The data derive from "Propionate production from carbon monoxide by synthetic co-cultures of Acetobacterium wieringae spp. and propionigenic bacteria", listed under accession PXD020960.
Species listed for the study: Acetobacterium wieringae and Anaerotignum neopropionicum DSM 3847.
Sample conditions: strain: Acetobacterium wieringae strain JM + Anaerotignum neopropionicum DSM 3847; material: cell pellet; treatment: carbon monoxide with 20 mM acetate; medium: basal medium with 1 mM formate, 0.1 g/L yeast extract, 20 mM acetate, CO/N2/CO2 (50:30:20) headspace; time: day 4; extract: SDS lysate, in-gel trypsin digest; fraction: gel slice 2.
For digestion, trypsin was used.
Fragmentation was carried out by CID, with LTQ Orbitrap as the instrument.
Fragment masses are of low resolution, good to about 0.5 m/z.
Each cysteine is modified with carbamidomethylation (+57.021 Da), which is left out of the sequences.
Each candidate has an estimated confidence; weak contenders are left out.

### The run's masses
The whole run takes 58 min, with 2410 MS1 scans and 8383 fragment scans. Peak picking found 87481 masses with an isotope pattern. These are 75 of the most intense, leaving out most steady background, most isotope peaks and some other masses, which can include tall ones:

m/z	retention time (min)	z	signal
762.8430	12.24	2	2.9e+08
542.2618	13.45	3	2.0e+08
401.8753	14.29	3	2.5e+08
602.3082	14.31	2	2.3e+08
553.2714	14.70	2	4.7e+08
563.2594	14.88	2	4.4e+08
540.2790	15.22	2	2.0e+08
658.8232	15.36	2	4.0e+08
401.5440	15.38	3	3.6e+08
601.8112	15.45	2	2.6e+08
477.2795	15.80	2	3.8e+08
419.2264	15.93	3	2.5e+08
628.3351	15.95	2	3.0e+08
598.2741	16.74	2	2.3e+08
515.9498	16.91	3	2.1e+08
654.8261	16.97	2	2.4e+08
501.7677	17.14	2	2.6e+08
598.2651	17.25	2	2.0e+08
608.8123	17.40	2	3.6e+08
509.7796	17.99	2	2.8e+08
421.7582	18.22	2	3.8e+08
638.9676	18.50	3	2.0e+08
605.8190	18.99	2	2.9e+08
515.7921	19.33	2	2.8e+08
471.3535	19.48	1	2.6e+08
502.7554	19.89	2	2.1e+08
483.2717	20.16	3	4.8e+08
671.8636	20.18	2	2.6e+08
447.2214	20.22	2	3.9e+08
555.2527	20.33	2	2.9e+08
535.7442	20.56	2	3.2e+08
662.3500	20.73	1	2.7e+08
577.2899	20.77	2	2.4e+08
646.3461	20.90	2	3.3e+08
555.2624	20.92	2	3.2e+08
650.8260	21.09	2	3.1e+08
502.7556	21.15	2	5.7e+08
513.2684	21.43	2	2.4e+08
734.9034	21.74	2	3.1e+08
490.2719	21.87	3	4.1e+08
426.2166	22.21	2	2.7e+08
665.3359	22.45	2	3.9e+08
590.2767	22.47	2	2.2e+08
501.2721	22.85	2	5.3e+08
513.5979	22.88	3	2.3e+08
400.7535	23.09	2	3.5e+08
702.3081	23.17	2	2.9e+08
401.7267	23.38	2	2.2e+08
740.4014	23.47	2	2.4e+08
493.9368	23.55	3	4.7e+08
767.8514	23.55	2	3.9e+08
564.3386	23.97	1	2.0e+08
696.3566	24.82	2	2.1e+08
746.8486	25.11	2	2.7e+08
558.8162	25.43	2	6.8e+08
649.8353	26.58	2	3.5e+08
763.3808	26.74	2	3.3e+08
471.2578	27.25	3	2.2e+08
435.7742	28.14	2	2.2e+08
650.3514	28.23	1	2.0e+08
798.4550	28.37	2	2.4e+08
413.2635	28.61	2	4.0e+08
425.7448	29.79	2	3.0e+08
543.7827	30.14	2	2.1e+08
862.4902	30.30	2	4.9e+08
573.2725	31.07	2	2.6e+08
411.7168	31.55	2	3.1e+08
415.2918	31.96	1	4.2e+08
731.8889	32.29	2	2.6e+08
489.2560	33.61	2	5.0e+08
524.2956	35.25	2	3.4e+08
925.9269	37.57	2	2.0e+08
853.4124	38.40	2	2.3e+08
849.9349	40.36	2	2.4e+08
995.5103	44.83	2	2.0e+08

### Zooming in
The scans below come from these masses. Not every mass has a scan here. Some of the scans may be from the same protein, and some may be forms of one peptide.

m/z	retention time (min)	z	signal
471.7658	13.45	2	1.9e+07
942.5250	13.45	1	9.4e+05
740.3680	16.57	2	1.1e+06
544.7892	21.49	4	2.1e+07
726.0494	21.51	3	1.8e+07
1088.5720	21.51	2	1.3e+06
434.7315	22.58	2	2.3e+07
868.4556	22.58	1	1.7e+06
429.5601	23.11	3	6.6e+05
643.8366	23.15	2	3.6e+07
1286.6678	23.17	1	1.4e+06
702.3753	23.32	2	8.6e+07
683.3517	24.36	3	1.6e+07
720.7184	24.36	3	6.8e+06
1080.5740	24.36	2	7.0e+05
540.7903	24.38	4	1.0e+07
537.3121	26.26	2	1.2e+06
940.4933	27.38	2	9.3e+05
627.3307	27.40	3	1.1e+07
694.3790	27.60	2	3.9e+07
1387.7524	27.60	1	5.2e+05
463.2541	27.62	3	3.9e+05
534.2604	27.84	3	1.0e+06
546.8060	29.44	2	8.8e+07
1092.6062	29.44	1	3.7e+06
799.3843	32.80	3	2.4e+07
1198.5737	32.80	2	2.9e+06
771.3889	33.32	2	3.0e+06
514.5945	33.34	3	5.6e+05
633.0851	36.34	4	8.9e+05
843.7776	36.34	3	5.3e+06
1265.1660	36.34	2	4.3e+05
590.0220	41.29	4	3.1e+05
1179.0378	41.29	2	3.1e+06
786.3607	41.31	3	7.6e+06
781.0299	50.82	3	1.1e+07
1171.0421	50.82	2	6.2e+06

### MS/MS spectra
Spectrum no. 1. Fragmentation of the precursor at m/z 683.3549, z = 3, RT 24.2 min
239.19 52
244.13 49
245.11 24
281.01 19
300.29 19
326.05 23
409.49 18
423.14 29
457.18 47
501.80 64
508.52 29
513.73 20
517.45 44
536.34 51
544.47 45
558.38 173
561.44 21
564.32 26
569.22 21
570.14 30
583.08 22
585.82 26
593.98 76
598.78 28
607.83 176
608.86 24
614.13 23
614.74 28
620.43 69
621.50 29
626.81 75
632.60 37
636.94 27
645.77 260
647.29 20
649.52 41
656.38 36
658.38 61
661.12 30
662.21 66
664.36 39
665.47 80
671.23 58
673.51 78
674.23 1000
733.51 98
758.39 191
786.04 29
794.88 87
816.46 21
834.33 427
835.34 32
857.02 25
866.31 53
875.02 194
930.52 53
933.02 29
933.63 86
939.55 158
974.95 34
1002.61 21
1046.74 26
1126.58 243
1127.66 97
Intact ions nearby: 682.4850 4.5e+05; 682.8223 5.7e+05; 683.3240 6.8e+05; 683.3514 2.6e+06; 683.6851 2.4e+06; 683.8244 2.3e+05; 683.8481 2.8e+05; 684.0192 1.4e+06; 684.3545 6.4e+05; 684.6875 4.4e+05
Peptide call: VAECGKIPM[Oxidation]IVTTDAEVAK (99%)
Ion assignments: b3 = 300.29, b9^2 = 501.80, b10^2 = 558.38, b11^2 = 607.83, y12^2 = 645.77, y7 = 733.51, b7 = 758.39, y15^2 = 794.88, y8 = 834.33, y8+i = 835.34, y16^2 = 875.02, y9 = 933.63, y17^2 = 939.55, b9 = 1002.61, y10 = 1046.74

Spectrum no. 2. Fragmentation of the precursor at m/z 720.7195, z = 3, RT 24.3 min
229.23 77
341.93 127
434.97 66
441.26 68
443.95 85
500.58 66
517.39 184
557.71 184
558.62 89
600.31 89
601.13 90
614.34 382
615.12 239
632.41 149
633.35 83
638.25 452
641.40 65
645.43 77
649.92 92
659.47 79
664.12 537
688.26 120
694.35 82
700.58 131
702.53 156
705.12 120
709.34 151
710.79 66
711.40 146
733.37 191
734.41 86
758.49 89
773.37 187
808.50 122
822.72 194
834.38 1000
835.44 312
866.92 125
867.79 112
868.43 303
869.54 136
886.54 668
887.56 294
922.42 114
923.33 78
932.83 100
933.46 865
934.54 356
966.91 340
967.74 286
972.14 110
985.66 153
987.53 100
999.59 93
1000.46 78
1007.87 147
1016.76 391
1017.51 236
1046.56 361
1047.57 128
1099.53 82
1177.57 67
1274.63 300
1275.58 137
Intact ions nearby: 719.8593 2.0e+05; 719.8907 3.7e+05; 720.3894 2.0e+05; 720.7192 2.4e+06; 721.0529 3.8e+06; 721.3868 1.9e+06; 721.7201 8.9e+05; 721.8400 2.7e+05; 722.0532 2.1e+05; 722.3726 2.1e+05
Against scan 1, the neutral mass is about 112.09 Da heavier. Shared peaks include that scan's y7, y8, y9 and y10. Moved by the same mass, divided by the ion's charge: scan 1's b9^2 to 557.71 (b10^2 here), b10^2 to 614.34 (b11^2 here), b11^2 to 664.12 (b12^2 here).
Peptide call: KVAECGKIPMIVTTDAEVAK (99%)
Ion assignments: b8^2 = 443.95, y5 = 517.39, b10^2 = 557.71, b11^2 = 614.34, y6 = 632.41, y12^2 = 638.25, b6 = 645.43, b12^2 = 664.12, y13^2 = 694.35, y7 = 733.37, y7+i = 734.41, y14^2 = 758.49, b7 = 773.37, b15^2 = 822.72, y8 = 834.38, y8+i = 835.44, y16^2 = 866.92, b8-H2O = 868.43, b8-H2O+i = 869.54, b8 = 886.54, b8+i = 887.56, b17^2 or y17-H2O^2 = 922.42, y9 = 933.46, y9+i = 934.54, y18^2 = 966.91, b18^2 = 972.14, y19^2 = 1016.76, y10 = 1046.56, y10+i = 1047.57, y11 = 1177.57, y12 = 1274.63, y12+i = 1275.58

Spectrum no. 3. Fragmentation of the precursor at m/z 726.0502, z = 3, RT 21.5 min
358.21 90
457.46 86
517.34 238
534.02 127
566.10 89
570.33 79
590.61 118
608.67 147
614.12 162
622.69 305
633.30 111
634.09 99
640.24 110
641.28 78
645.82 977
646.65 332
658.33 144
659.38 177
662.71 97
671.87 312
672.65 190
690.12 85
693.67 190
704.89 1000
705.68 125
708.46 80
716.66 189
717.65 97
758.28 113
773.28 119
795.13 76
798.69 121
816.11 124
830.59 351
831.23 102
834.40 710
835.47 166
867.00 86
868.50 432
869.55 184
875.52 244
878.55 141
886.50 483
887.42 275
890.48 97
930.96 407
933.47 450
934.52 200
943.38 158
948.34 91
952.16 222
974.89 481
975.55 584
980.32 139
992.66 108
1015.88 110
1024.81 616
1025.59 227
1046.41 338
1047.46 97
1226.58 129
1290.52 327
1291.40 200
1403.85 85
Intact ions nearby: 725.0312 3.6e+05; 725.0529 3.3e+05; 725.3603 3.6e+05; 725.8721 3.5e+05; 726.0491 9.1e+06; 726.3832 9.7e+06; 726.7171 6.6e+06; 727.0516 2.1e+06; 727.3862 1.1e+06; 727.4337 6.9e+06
Relative to scan 2, this peptide measures about 15.99 Da heavier. Shared peaks include that scan's b8, y5, y8, y9 and y10. Shifted by that mass, divided by the ion's charge: scan 2's b10^2 to 566.10, b11^2 to 622.69, b12^2 to 671.87, b15^2 to 830.59, b18^2 to 980.32.
Peptide call: KVAECGKIPM[Oxidation]IVTTDAEVAK (99%)
Ion assignments: y5 = 517.34, b10^2 = 566.10, b5-H2O = 570.33, b11^2 = 622.69, y12^2 = 645.82, b12^2 = 671.87, b7 or b14^2 = 773.28, y15^2 = 795.13, b15^2 = 830.59, y8 = 834.40, y8+i = 835.47, b8-H2O = 868.50, b8-H2O+i = 869.55, b8 = 886.50, b8+i = 887.42, b17^2 = 930.96, y9 = 933.47, y9+i = 934.52, y18^2 = 974.89, b18^2 = 980.32, y19^2 = 1024.81, y10 = 1046.41, y10+i = 1047.46, b11-NH3 = 1226.58, y12 = 1290.52, y12+i = 1291.40, y13 = 1403.85

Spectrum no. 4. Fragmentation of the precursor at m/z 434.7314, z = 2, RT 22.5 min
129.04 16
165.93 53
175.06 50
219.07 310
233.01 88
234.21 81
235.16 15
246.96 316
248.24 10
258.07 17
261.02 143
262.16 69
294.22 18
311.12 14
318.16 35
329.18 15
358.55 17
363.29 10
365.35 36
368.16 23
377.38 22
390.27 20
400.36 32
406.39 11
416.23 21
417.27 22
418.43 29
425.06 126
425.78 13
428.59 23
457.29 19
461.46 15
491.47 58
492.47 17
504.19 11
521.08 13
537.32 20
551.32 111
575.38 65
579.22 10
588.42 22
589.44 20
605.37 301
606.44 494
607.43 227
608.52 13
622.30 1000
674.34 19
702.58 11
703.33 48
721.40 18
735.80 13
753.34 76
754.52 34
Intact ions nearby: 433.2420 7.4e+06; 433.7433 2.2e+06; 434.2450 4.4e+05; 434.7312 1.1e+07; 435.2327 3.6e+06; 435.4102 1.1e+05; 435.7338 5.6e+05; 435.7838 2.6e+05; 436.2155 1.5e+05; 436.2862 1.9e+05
Peptide call: FVADAAKF (99%)
Ion assignments: y1 = 165.93, a2 = 219.07, b2 = 246.96, b3 = 318.16, y3 = 365.35, y5 = 551.32, b6 = 575.38, y6 = 622.30

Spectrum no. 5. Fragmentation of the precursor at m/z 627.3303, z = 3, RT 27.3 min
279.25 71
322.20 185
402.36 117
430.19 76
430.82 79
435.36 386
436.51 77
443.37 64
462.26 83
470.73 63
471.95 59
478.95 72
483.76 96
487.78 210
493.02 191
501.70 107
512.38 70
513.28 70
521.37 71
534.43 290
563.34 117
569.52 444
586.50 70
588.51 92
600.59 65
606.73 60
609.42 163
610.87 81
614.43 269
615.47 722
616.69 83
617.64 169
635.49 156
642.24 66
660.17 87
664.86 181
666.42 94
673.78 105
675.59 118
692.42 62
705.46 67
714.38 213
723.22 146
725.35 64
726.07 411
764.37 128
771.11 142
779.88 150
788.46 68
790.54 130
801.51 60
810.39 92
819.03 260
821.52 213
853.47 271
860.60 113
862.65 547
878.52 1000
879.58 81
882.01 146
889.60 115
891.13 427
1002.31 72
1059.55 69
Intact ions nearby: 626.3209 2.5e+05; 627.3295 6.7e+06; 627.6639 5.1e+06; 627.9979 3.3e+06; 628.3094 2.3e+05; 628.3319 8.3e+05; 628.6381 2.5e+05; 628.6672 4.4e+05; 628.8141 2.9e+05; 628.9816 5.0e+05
Peptide call: VGSGETEKTLGGETVLFR (99%)
Ion assignments: y2 = 322.20, b5 = 430.19, y3 = 435.36, y3+i = 436.51, b10-H2O^2 = 493.02, b10^2 = 501.70, b6-H2O = 513.28, y4 = 534.43, y11^2 = 610.87, b13-H2O^2 = 614.43, y5 = 635.49, b14-H2O^2 = 664.86, b14^2 = 673.78, y12^2 = 675.59, b15-H2O^2 = 714.38, y13^2 = 726.07, y6 = 764.37, b16-H2O^2 = 771.11, b16^2 = 779.88, b8 = 788.46, y14^2 = 790.54, y15^2 = 819.03, y7 = 821.52, b17^2 or y16-H2O^2 = 853.47, y16^2 = 862.65, y8 = 878.52, y8+i = 879.58, y17-H2O^2 = 882.01, b9 = 889.60, y17^2 = 891.13, b11 = 1059.55

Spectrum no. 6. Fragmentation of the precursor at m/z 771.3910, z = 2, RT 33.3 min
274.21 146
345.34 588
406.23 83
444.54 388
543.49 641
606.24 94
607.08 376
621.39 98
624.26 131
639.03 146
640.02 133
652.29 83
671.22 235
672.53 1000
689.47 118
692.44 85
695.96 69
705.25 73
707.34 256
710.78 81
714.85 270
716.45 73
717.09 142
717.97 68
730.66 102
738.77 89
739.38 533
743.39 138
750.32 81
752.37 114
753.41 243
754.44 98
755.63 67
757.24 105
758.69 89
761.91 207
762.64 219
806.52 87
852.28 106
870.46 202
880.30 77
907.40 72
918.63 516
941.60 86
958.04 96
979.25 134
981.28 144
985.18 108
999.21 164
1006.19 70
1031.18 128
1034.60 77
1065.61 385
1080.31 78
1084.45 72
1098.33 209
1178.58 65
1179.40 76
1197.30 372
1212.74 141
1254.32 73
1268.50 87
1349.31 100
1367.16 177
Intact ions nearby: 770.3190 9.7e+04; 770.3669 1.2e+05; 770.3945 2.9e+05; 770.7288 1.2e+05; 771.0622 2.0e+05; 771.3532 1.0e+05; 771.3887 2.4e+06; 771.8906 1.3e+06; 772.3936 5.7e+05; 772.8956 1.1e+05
Peptide call: ISEM[Oxidation]M[Oxidation]FVEVVAVR (99%)
Ion assignments: y2 = 274.21, y3 = 345.34, y4 = 444.54, y5 = 543.49, b5-H2O = 606.24, y10^2 = 607.08, b5 = 624.26, y6 = 672.53, y12^2 = 714.85, a6 = 743.39, b6-H2O = 753.41, b6-H2O+i = 754.44, precursor-H2O^2 = 762.64, b7 = 870.46, y8 = 918.63, y9 = 1065.61, y10 = 1212.74, b11 = 1268.50

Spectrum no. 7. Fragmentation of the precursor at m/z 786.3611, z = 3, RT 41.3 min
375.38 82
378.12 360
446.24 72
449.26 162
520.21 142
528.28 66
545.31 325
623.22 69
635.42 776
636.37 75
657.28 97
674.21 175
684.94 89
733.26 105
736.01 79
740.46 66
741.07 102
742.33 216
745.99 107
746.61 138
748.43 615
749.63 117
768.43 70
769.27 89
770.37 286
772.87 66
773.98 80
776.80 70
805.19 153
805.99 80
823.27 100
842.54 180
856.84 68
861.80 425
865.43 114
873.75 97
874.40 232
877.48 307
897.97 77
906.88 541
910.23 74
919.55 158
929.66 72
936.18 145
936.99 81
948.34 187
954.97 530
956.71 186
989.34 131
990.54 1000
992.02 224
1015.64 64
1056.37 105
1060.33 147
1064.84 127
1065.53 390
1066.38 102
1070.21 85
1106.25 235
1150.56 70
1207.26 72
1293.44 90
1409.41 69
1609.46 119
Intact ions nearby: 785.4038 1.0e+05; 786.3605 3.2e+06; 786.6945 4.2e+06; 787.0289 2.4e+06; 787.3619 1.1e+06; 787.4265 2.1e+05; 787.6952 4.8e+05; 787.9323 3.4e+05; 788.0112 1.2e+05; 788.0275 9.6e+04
Peptide call: NLFAVELSDAM[Oxidation]SDAEIDAACAK (99%)
Ion assignments: y3 = 378.12, b4 = 446.24, y4 = 449.26, y5 = 520.21, b5-NH3 = 528.28, b5 = 545.31, y6 = 635.42, y6+i = 636.37, b6-NH3 = 657.28, b6 = 674.21, y13^2 = 684.94, y14-H2O^2 = 733.26, b14^2 = 741.07, y14^2 = 742.33, y7 = 748.43, y7+i = 749.63, b7-H2O = 769.27, b7-NH3 = 770.37, y15-H2O^2 = 776.80, b15^2 = 805.19, y16^2 = 842.54, b16^2 = 861.80, b8 = 874.40, y8 = 877.48, y17-H2O^2 = 897.97, y17^2 = 906.88, b17-H2O^2 = 910.23, b17^2 = 919.55, y9 = 948.34, b18^2 = 954.97, y18^2 = 956.71, b9 = 989.34, b19^2 = 990.54, y19^2 = 992.02, b10 = 1060.33, y20^2 = 1065.53, b21^2 = 1106.25, y11 = 1150.56, b13 = 1409.41, b15 = 1609.46

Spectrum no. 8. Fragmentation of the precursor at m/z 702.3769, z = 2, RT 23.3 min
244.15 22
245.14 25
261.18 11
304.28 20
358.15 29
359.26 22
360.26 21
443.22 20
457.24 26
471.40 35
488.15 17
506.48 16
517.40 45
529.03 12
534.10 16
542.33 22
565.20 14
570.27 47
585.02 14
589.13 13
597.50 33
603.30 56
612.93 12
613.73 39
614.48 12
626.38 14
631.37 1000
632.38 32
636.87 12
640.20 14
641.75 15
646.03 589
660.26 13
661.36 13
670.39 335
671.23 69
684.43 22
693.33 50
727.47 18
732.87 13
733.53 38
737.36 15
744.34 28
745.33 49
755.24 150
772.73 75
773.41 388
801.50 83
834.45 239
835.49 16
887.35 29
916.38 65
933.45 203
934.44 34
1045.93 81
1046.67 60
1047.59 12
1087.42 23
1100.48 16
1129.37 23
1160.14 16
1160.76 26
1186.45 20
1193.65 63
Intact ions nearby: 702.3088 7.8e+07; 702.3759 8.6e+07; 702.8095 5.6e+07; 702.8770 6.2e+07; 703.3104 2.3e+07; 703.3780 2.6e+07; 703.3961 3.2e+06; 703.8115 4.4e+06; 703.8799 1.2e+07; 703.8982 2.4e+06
Relative to scan 1, the neutral mass is about 644.30 Da lighter. The peaks in common include that scan's y7, y8, y9, y10 and y12^2. Shifted by that mass: scan 1's b9 to 358.15 (b3 here).
Peptide call: IPM[Oxidation]IVTTDAEVAK (99%)
Ion assignments: b3 = 358.15, a4 = 443.22, b4 = 471.40, y5 = 517.40, a5 = 542.33, b5 = 570.27, y11^2 = 597.50, y12^2 = 646.03, y7 = 733.53, y8 = 834.45, y8+i = 835.49, b8 = 887.35, y9 = 933.45, y9+i = 934.44, y10 = 1046.67, y10+i = 1047.59, b10 = 1087.42, b11 = 1186.45, y11 = 1193.65

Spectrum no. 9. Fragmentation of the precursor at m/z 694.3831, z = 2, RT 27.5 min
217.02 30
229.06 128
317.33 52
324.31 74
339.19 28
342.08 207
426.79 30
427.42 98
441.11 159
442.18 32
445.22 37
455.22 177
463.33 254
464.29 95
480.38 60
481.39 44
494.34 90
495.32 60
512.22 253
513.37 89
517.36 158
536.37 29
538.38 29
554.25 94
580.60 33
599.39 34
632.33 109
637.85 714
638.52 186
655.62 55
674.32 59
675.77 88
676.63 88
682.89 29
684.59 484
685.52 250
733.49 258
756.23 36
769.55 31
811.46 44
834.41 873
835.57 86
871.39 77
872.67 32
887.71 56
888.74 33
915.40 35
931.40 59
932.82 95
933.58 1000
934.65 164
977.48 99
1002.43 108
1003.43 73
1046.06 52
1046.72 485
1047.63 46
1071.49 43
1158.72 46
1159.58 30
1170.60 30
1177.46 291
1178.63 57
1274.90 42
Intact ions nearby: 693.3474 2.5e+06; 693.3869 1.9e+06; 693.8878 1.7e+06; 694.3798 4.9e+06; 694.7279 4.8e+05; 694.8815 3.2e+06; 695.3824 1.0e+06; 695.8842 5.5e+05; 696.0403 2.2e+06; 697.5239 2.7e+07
Compared with scan 8, the neutral mass is about 15.99 Da lighter. The peaks in common include scan 8's y5, y7, y8, y9 and y10. Shifted by that mass: that scan's b3 to 342.08, b4 to 455.22, b5 to 554.25, b8 to 871.39, b10 to 1071.49.
Peptide call: IPMIVTTDAEVAK (99%)
Ion assignments: y3 = 317.33, b3-H2O = 324.31, b3 = 342.08, a4 = 427.42, b4 = 455.22, y5 = 517.36, b5-H2O = 536.37, b5 = 554.25, y6 = 632.33, y12^2 = 637.85, y7 = 733.49, b7 = 756.23, y8 = 834.41, y8+i = 835.57, b8 = 871.39, y9-H2O = 915.40, y9 = 933.58, y9+i = 934.65, y10 = 1046.72, y10+i = 1047.63, b10 = 1071.49, b11 = 1170.60, y11 = 1177.46, y11+i = 1178.63

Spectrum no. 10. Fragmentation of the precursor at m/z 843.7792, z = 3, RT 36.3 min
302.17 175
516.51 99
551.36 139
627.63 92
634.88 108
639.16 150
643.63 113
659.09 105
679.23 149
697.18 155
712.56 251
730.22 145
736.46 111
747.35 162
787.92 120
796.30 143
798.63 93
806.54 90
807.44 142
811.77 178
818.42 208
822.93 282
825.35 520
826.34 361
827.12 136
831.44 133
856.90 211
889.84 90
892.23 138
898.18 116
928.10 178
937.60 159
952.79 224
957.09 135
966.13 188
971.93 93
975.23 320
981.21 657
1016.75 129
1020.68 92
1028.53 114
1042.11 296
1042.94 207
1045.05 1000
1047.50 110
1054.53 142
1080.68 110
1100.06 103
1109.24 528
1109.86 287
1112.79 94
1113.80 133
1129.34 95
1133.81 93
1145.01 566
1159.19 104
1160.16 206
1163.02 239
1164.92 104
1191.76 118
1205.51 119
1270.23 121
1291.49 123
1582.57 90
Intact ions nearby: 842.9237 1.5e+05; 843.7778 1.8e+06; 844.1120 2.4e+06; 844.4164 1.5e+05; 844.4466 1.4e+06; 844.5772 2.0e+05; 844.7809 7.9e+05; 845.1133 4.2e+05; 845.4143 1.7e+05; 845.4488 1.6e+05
Peptide call: AAVAGAGAGAIIMGATKDNAAAMVEVAK (99%)
Ion assignments: b10-H2O = 679.23, b10 or y22^3 = 697.18, y7 = 747.35, y8 = 818.42, b20^2 = 856.90, b21^2 = 892.23, y19^2 = 952.79, y20^2 = 981.21, y21^2 = 1016.75, y22^2 = 1045.05, b13 = 1054.53, y23^2 = 1080.68, y24^2 = 1109.24, y25^2 = 1145.01

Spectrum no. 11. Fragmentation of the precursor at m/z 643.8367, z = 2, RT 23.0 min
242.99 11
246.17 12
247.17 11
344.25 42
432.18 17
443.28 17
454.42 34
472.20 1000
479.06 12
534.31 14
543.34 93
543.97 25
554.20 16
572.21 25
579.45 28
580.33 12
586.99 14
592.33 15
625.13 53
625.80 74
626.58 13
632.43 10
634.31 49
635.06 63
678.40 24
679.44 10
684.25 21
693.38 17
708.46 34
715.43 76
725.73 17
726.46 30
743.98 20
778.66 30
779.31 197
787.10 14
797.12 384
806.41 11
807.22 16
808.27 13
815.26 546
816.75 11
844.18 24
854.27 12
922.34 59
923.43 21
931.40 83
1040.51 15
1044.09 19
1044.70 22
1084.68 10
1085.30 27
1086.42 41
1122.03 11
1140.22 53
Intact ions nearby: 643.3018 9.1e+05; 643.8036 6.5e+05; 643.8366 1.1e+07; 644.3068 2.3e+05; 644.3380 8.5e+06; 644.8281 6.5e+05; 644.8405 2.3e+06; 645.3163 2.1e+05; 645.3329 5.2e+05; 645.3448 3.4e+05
Peptide call: ELLSEATAPPMK (99%)
Ion assignments: y4 = 472.20, y5 = 543.34, b5 = 572.21, y11^2 = 579.45, b6-H2O = 625.13, y7 = 715.43, b7-H2O = 726.46, b8 = 815.26, y8 = 844.18, y9 = 931.40

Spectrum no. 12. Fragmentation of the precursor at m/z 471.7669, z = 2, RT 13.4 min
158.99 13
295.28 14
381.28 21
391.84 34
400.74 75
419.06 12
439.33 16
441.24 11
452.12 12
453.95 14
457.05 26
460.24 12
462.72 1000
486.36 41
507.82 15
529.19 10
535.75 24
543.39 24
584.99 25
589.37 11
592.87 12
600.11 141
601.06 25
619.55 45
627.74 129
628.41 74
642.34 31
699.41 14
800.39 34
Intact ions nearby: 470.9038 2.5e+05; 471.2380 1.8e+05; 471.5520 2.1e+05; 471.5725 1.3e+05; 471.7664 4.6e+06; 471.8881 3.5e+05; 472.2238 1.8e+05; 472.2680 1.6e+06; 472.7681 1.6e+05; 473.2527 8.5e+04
Peptide call: AATGGVPIEK (99%)
Ion assignments: y8-H2O^2 = 391.84, y8^2 = 400.74, b6 = 457.05, precursor-H2O^2 = 462.72, y4 = 486.36, y6 = 642.34, y8 = 800.39

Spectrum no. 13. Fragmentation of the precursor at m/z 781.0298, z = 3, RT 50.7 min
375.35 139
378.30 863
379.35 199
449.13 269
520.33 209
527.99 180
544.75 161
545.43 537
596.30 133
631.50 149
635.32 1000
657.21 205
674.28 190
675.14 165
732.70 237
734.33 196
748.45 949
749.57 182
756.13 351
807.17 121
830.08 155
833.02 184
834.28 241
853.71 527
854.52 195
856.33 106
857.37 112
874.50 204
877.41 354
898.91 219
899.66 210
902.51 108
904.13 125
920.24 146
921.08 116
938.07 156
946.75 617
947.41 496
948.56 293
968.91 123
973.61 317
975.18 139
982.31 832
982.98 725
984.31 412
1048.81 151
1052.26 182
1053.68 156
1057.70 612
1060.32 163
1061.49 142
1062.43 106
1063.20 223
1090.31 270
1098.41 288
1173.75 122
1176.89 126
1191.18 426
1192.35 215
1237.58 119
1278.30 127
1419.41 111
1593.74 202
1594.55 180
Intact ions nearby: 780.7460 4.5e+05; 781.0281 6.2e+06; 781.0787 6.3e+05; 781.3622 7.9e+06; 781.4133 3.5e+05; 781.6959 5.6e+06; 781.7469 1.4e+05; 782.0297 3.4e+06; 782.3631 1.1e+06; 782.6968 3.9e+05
Relative to scan 7, the neutral mass is about 15.99 Da lighter. Shared peaks include that scan's b6, b8, y3, y4, y5, y6, y7 and y8. Shifted by that mass, divided by the ion's charge: that scan's b15 to 1593.74, b16^2 to 853.71, b18^2 to 946.75, b19^2 to 982.31, b21^2 to 1098.41.
Peptide call: NLFAVELSDAMSDAEIDAACAK (99%)
Ion assignments: b3 = 375.35, y3 = 378.30, y3+i = 379.35, y4 = 449.13, y5 = 520.33, b5 = 545.43, b11^2 = 596.30, y6 = 635.32, b6 = 674.28, y14^2 = 734.33, y7 = 748.45, y7+i = 749.57, y16^2 = 834.28, b16^2 = 853.71, b8-NH3 = 857.37, b8 = 874.50, y8 = 877.41, y17^2 = 898.91, b17-H2O^2 = 902.51, b18-H2O^2 = 938.07, b18^2 = 946.75, b19-H2O^2 = 973.61, y19-H2O^2 = 975.18, b19^2 = 982.31, y19^2 = 984.31, b20-H2O^2 = 1053.68, y20^2 = 1057.70, b21^2 = 1098.41, b15 = 1593.74, b15+i = 1594.55

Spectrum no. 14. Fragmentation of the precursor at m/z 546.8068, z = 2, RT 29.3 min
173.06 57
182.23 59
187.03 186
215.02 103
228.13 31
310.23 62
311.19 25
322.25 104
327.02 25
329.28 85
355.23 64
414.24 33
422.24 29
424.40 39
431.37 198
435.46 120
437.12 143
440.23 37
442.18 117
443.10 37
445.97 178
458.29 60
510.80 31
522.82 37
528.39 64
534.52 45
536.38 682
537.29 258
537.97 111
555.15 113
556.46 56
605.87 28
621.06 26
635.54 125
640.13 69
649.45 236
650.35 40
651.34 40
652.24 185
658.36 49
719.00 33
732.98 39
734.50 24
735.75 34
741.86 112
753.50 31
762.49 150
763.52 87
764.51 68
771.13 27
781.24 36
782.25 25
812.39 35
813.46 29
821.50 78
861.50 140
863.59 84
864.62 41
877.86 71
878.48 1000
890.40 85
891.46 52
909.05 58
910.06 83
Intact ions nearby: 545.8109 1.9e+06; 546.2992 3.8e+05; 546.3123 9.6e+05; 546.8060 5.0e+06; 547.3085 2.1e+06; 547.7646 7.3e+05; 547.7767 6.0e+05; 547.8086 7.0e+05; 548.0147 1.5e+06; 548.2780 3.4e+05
Against scan 5, this peptide measures about 787.37 Da lighter. The peaks in common include that scan's y2, y3, y4, y5, y7 and y8.
Peptide call: TLGGETVLFR (99%)
Ion assignments: y2 = 322.25, b4 = 329.28, y3 = 435.46, b5-H2O = 440.23, b5 = 458.29, y4 = 534.52, precursor-H2O^2 = 537.97, y5 = 635.54, b7 = 658.36, b8-H2O = 753.50, y7 = 821.50, y8-NH3 = 861.50, y8 = 878.48

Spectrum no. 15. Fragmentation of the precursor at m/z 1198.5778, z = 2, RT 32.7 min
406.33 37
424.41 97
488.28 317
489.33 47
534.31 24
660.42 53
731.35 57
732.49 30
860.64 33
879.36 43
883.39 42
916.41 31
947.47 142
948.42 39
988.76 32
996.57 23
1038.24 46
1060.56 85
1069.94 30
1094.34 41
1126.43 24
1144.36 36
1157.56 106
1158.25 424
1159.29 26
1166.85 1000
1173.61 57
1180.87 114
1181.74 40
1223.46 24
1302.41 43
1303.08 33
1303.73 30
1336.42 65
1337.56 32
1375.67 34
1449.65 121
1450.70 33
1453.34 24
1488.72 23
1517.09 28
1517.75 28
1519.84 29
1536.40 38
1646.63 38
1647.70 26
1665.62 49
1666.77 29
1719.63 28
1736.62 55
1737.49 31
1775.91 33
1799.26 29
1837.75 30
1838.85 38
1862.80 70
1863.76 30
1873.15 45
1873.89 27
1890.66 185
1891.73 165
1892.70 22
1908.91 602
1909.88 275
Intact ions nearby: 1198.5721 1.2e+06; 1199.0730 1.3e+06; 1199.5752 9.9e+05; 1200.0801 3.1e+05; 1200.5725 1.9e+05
Peptide call: CPYISEESKELLSEATAPPM[Oxidation]K (99%)
Ion assignments: y4 = 488.28, y4+i = 489.33, b4 = 534.31, y6 = 660.42, y7 = 731.35, y7+i = 732.49, b7 = 879.36, y9 = 947.47, y10 = 1060.56, y19^2 = 1069.94, b9 = 1094.34, y11 = 1173.61, b10 = 1223.46, b12 = 1449.65, b12+i = 1450.70, y14 = 1517.75, b14 = 1665.62, b14+i = 1666.77, y16 = 1775.91, b16 = 1837.75, b16+i = 1838.85, y17 = 1862.80, y17+i = 1863.76, b17 = 1908.91, b17+i = 1909.88

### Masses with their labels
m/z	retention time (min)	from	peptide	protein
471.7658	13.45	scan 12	AATGGVPIEK	Acetyl-CoA decarbonylase/synthase complex subunit gamma (A0A5D0WUF0)
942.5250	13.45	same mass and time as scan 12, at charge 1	AATGGVPIEK	Acetyl-CoA decarbonylase/synthase complex subunit gamma (A0A5D0WUF0)
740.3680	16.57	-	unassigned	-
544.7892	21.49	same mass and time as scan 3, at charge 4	KVAECGKIPM[Oxidation]IVTTDAEVAK	Acetyl-CoA decarbonylase/synthase complex subunit gamma (A0A5D0WUF0)
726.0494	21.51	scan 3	KVAECGKIPM[Oxidation]IVTTDAEVAK	Acetyl-CoA decarbonylase/synthase complex subunit gamma (A0A5D0WUF0)
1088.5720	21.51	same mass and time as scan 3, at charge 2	KVAECGKIPM[Oxidation]IVTTDAEVAK	Acetyl-CoA decarbonylase/synthase complex subunit gamma (A0A5D0WUF0)
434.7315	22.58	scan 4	FVADAAKF	Acetyl-CoA decarbonylase/synthase complex subunit gamma (A0A5D0WUF0)
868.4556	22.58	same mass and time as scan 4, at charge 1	FVADAAKF	Acetyl-CoA decarbonylase/synthase complex subunit gamma (A0A5D0WUF0)
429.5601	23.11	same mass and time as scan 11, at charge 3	ELLSEATAPPMK	Acetyl-CoA decarbonylase/synthase complex subunit gamma (A0A5D0WUF0)
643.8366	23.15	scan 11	ELLSEATAPPMK	Acetyl-CoA decarbonylase/synthase complex subunit gamma (A0A5D0WUF0)
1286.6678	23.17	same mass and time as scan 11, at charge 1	ELLSEATAPPMK	Acetyl-CoA decarbonylase/synthase complex subunit gamma (A0A5D0WUF0)
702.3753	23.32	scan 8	IPM[Oxidation]IVTTDAEVAK	Acetyl-CoA decarbonylase/synthase complex subunit gamma (A0A5D0WUF0)
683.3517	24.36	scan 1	VAECGKIPM[Oxidation]IVTTDAEVAK	Acetyl-CoA decarbonylase/synthase complex subunit gamma (A0A5D0WUF0)
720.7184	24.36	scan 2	KVAECGKIPMIVTTDAEVAK	Acetyl-CoA decarbonylase/synthase complex subunit gamma (A0A5D0WUF0)
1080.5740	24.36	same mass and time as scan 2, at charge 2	KVAECGKIPMIVTTDAEVAK	Acetyl-CoA decarbonylase/synthase complex subunit gamma (A0A5D0WUF0)
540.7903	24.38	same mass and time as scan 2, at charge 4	KVAECGKIPMIVTTDAEVAK	Acetyl-CoA decarbonylase/synthase complex subunit gamma (A0A5D0WUF0)
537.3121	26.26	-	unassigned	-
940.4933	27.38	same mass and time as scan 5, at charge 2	VGSGETEKTLGGETVLFR	Acetyl-CoA decarbonylase/synthase complex subunit gamma (A0A5D0WUF0)
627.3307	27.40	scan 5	VGSGETEKTLGGETVLFR	Acetyl-CoA decarbonylase/synthase complex subunit gamma (A0A5D0WUF0)
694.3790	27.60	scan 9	IPMIVTTDAEVAK	Acetyl-CoA decarbonylase/synthase complex subunit gamma (A0A5D0WUF0)
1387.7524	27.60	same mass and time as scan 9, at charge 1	IPMIVTTDAEVAK	Acetyl-CoA decarbonylase/synthase complex subunit gamma (A0A5D0WUF0)
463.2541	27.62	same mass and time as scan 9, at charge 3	IPMIVTTDAEVAK	Acetyl-CoA decarbonylase/synthase complex subunit gamma (A0A5D0WUF0)
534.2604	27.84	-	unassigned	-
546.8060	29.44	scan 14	TLGGETVLFR	Acetyl-CoA decarbonylase/synthase complex subunit gamma (A0A5D0WUF0)
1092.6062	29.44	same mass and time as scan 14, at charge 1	TLGGETVLFR	Acetyl-CoA decarbonylase/synthase complex subunit gamma (A0A5D0WUF0)
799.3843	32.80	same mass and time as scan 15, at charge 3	CPYISEESKELLSEATAPPM[Oxidation]K	Acetyl-CoA decarbonylase/synthase complex subunit gamma (A0A5D0WUF0)
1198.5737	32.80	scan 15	CPYISEESKELLSEATAPPM[Oxidation]K	Acetyl-CoA decarbonylase/synthase complex subunit gamma (A0A5D0WUF0)
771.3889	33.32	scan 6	ISEM[Oxidation]M[Oxidation]FVEVVAVR	Acetyl-CoA decarbonylase/synthase complex subunit gamma (A0A5D0WUF0)
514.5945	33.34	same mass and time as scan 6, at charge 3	ISEM[Oxidation]M[Oxidation]FVEVVAVR	Acetyl-CoA decarbonylase/synthase complex subunit gamma (A0A5D0WUF0)
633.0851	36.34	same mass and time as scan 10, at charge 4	AAVAGAGAGAIIMGATKDNAAAMVEVAK	Acetyl-CoA decarbonylase/synthase complex subunit gamma (A0A5D0WUF0)
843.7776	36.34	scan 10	AAVAGAGAGAIIMGATKDNAAAMVEVAK	Acetyl-CoA decarbonylase/synthase complex subunit gamma (A0A5D0WUF0)
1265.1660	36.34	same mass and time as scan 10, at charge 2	AAVAGAGAGAIIMGATKDNAAAMVEVAK	Acetyl-CoA decarbonylase/synthase complex subunit gamma (A0A5D0WUF0)
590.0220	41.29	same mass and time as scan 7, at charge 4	NLFAVELSDAM[Oxidation]SDAEIDAACAK	Acetyl-CoA decarbonylase/synthase complex subunit gamma (A0A5D0WUF0)
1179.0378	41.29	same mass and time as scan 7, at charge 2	NLFAVELSDAM[Oxidation]SDAEIDAACAK	Acetyl-CoA decarbonylase/synthase complex subunit gamma (A0A5D0WUF0)
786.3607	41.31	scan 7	NLFAVELSDAM[Oxidation]SDAEIDAACAK	Acetyl-CoA decarbonylase/synthase complex subunit gamma (A0A5D0WUF0)
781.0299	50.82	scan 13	NLFAVELSDAMSDAEIDAACAK	Acetyl-CoA decarbonylase/synthase complex subunit gamma (A0A5D0WUF0)
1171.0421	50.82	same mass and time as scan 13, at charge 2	NLFAVELSDAMSDAEIDAACAK	Acetyl-CoA decarbonylase/synthase complex subunit gamma (A0A5D0WUF0)

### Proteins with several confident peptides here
- Scans 1, 2, 3, 4, 5, 6, 7, 8, 9, 10, 11, 12, 13, 14 and 15: 12 peptides of Acetyl-CoA decarbonylase/synthase complex subunit gamma (FXB42_03305, A0A5D0WUF0). These scans cover residues 32-62, 66-83, 92-113, 122-142 and 148-195 of its 446 residues.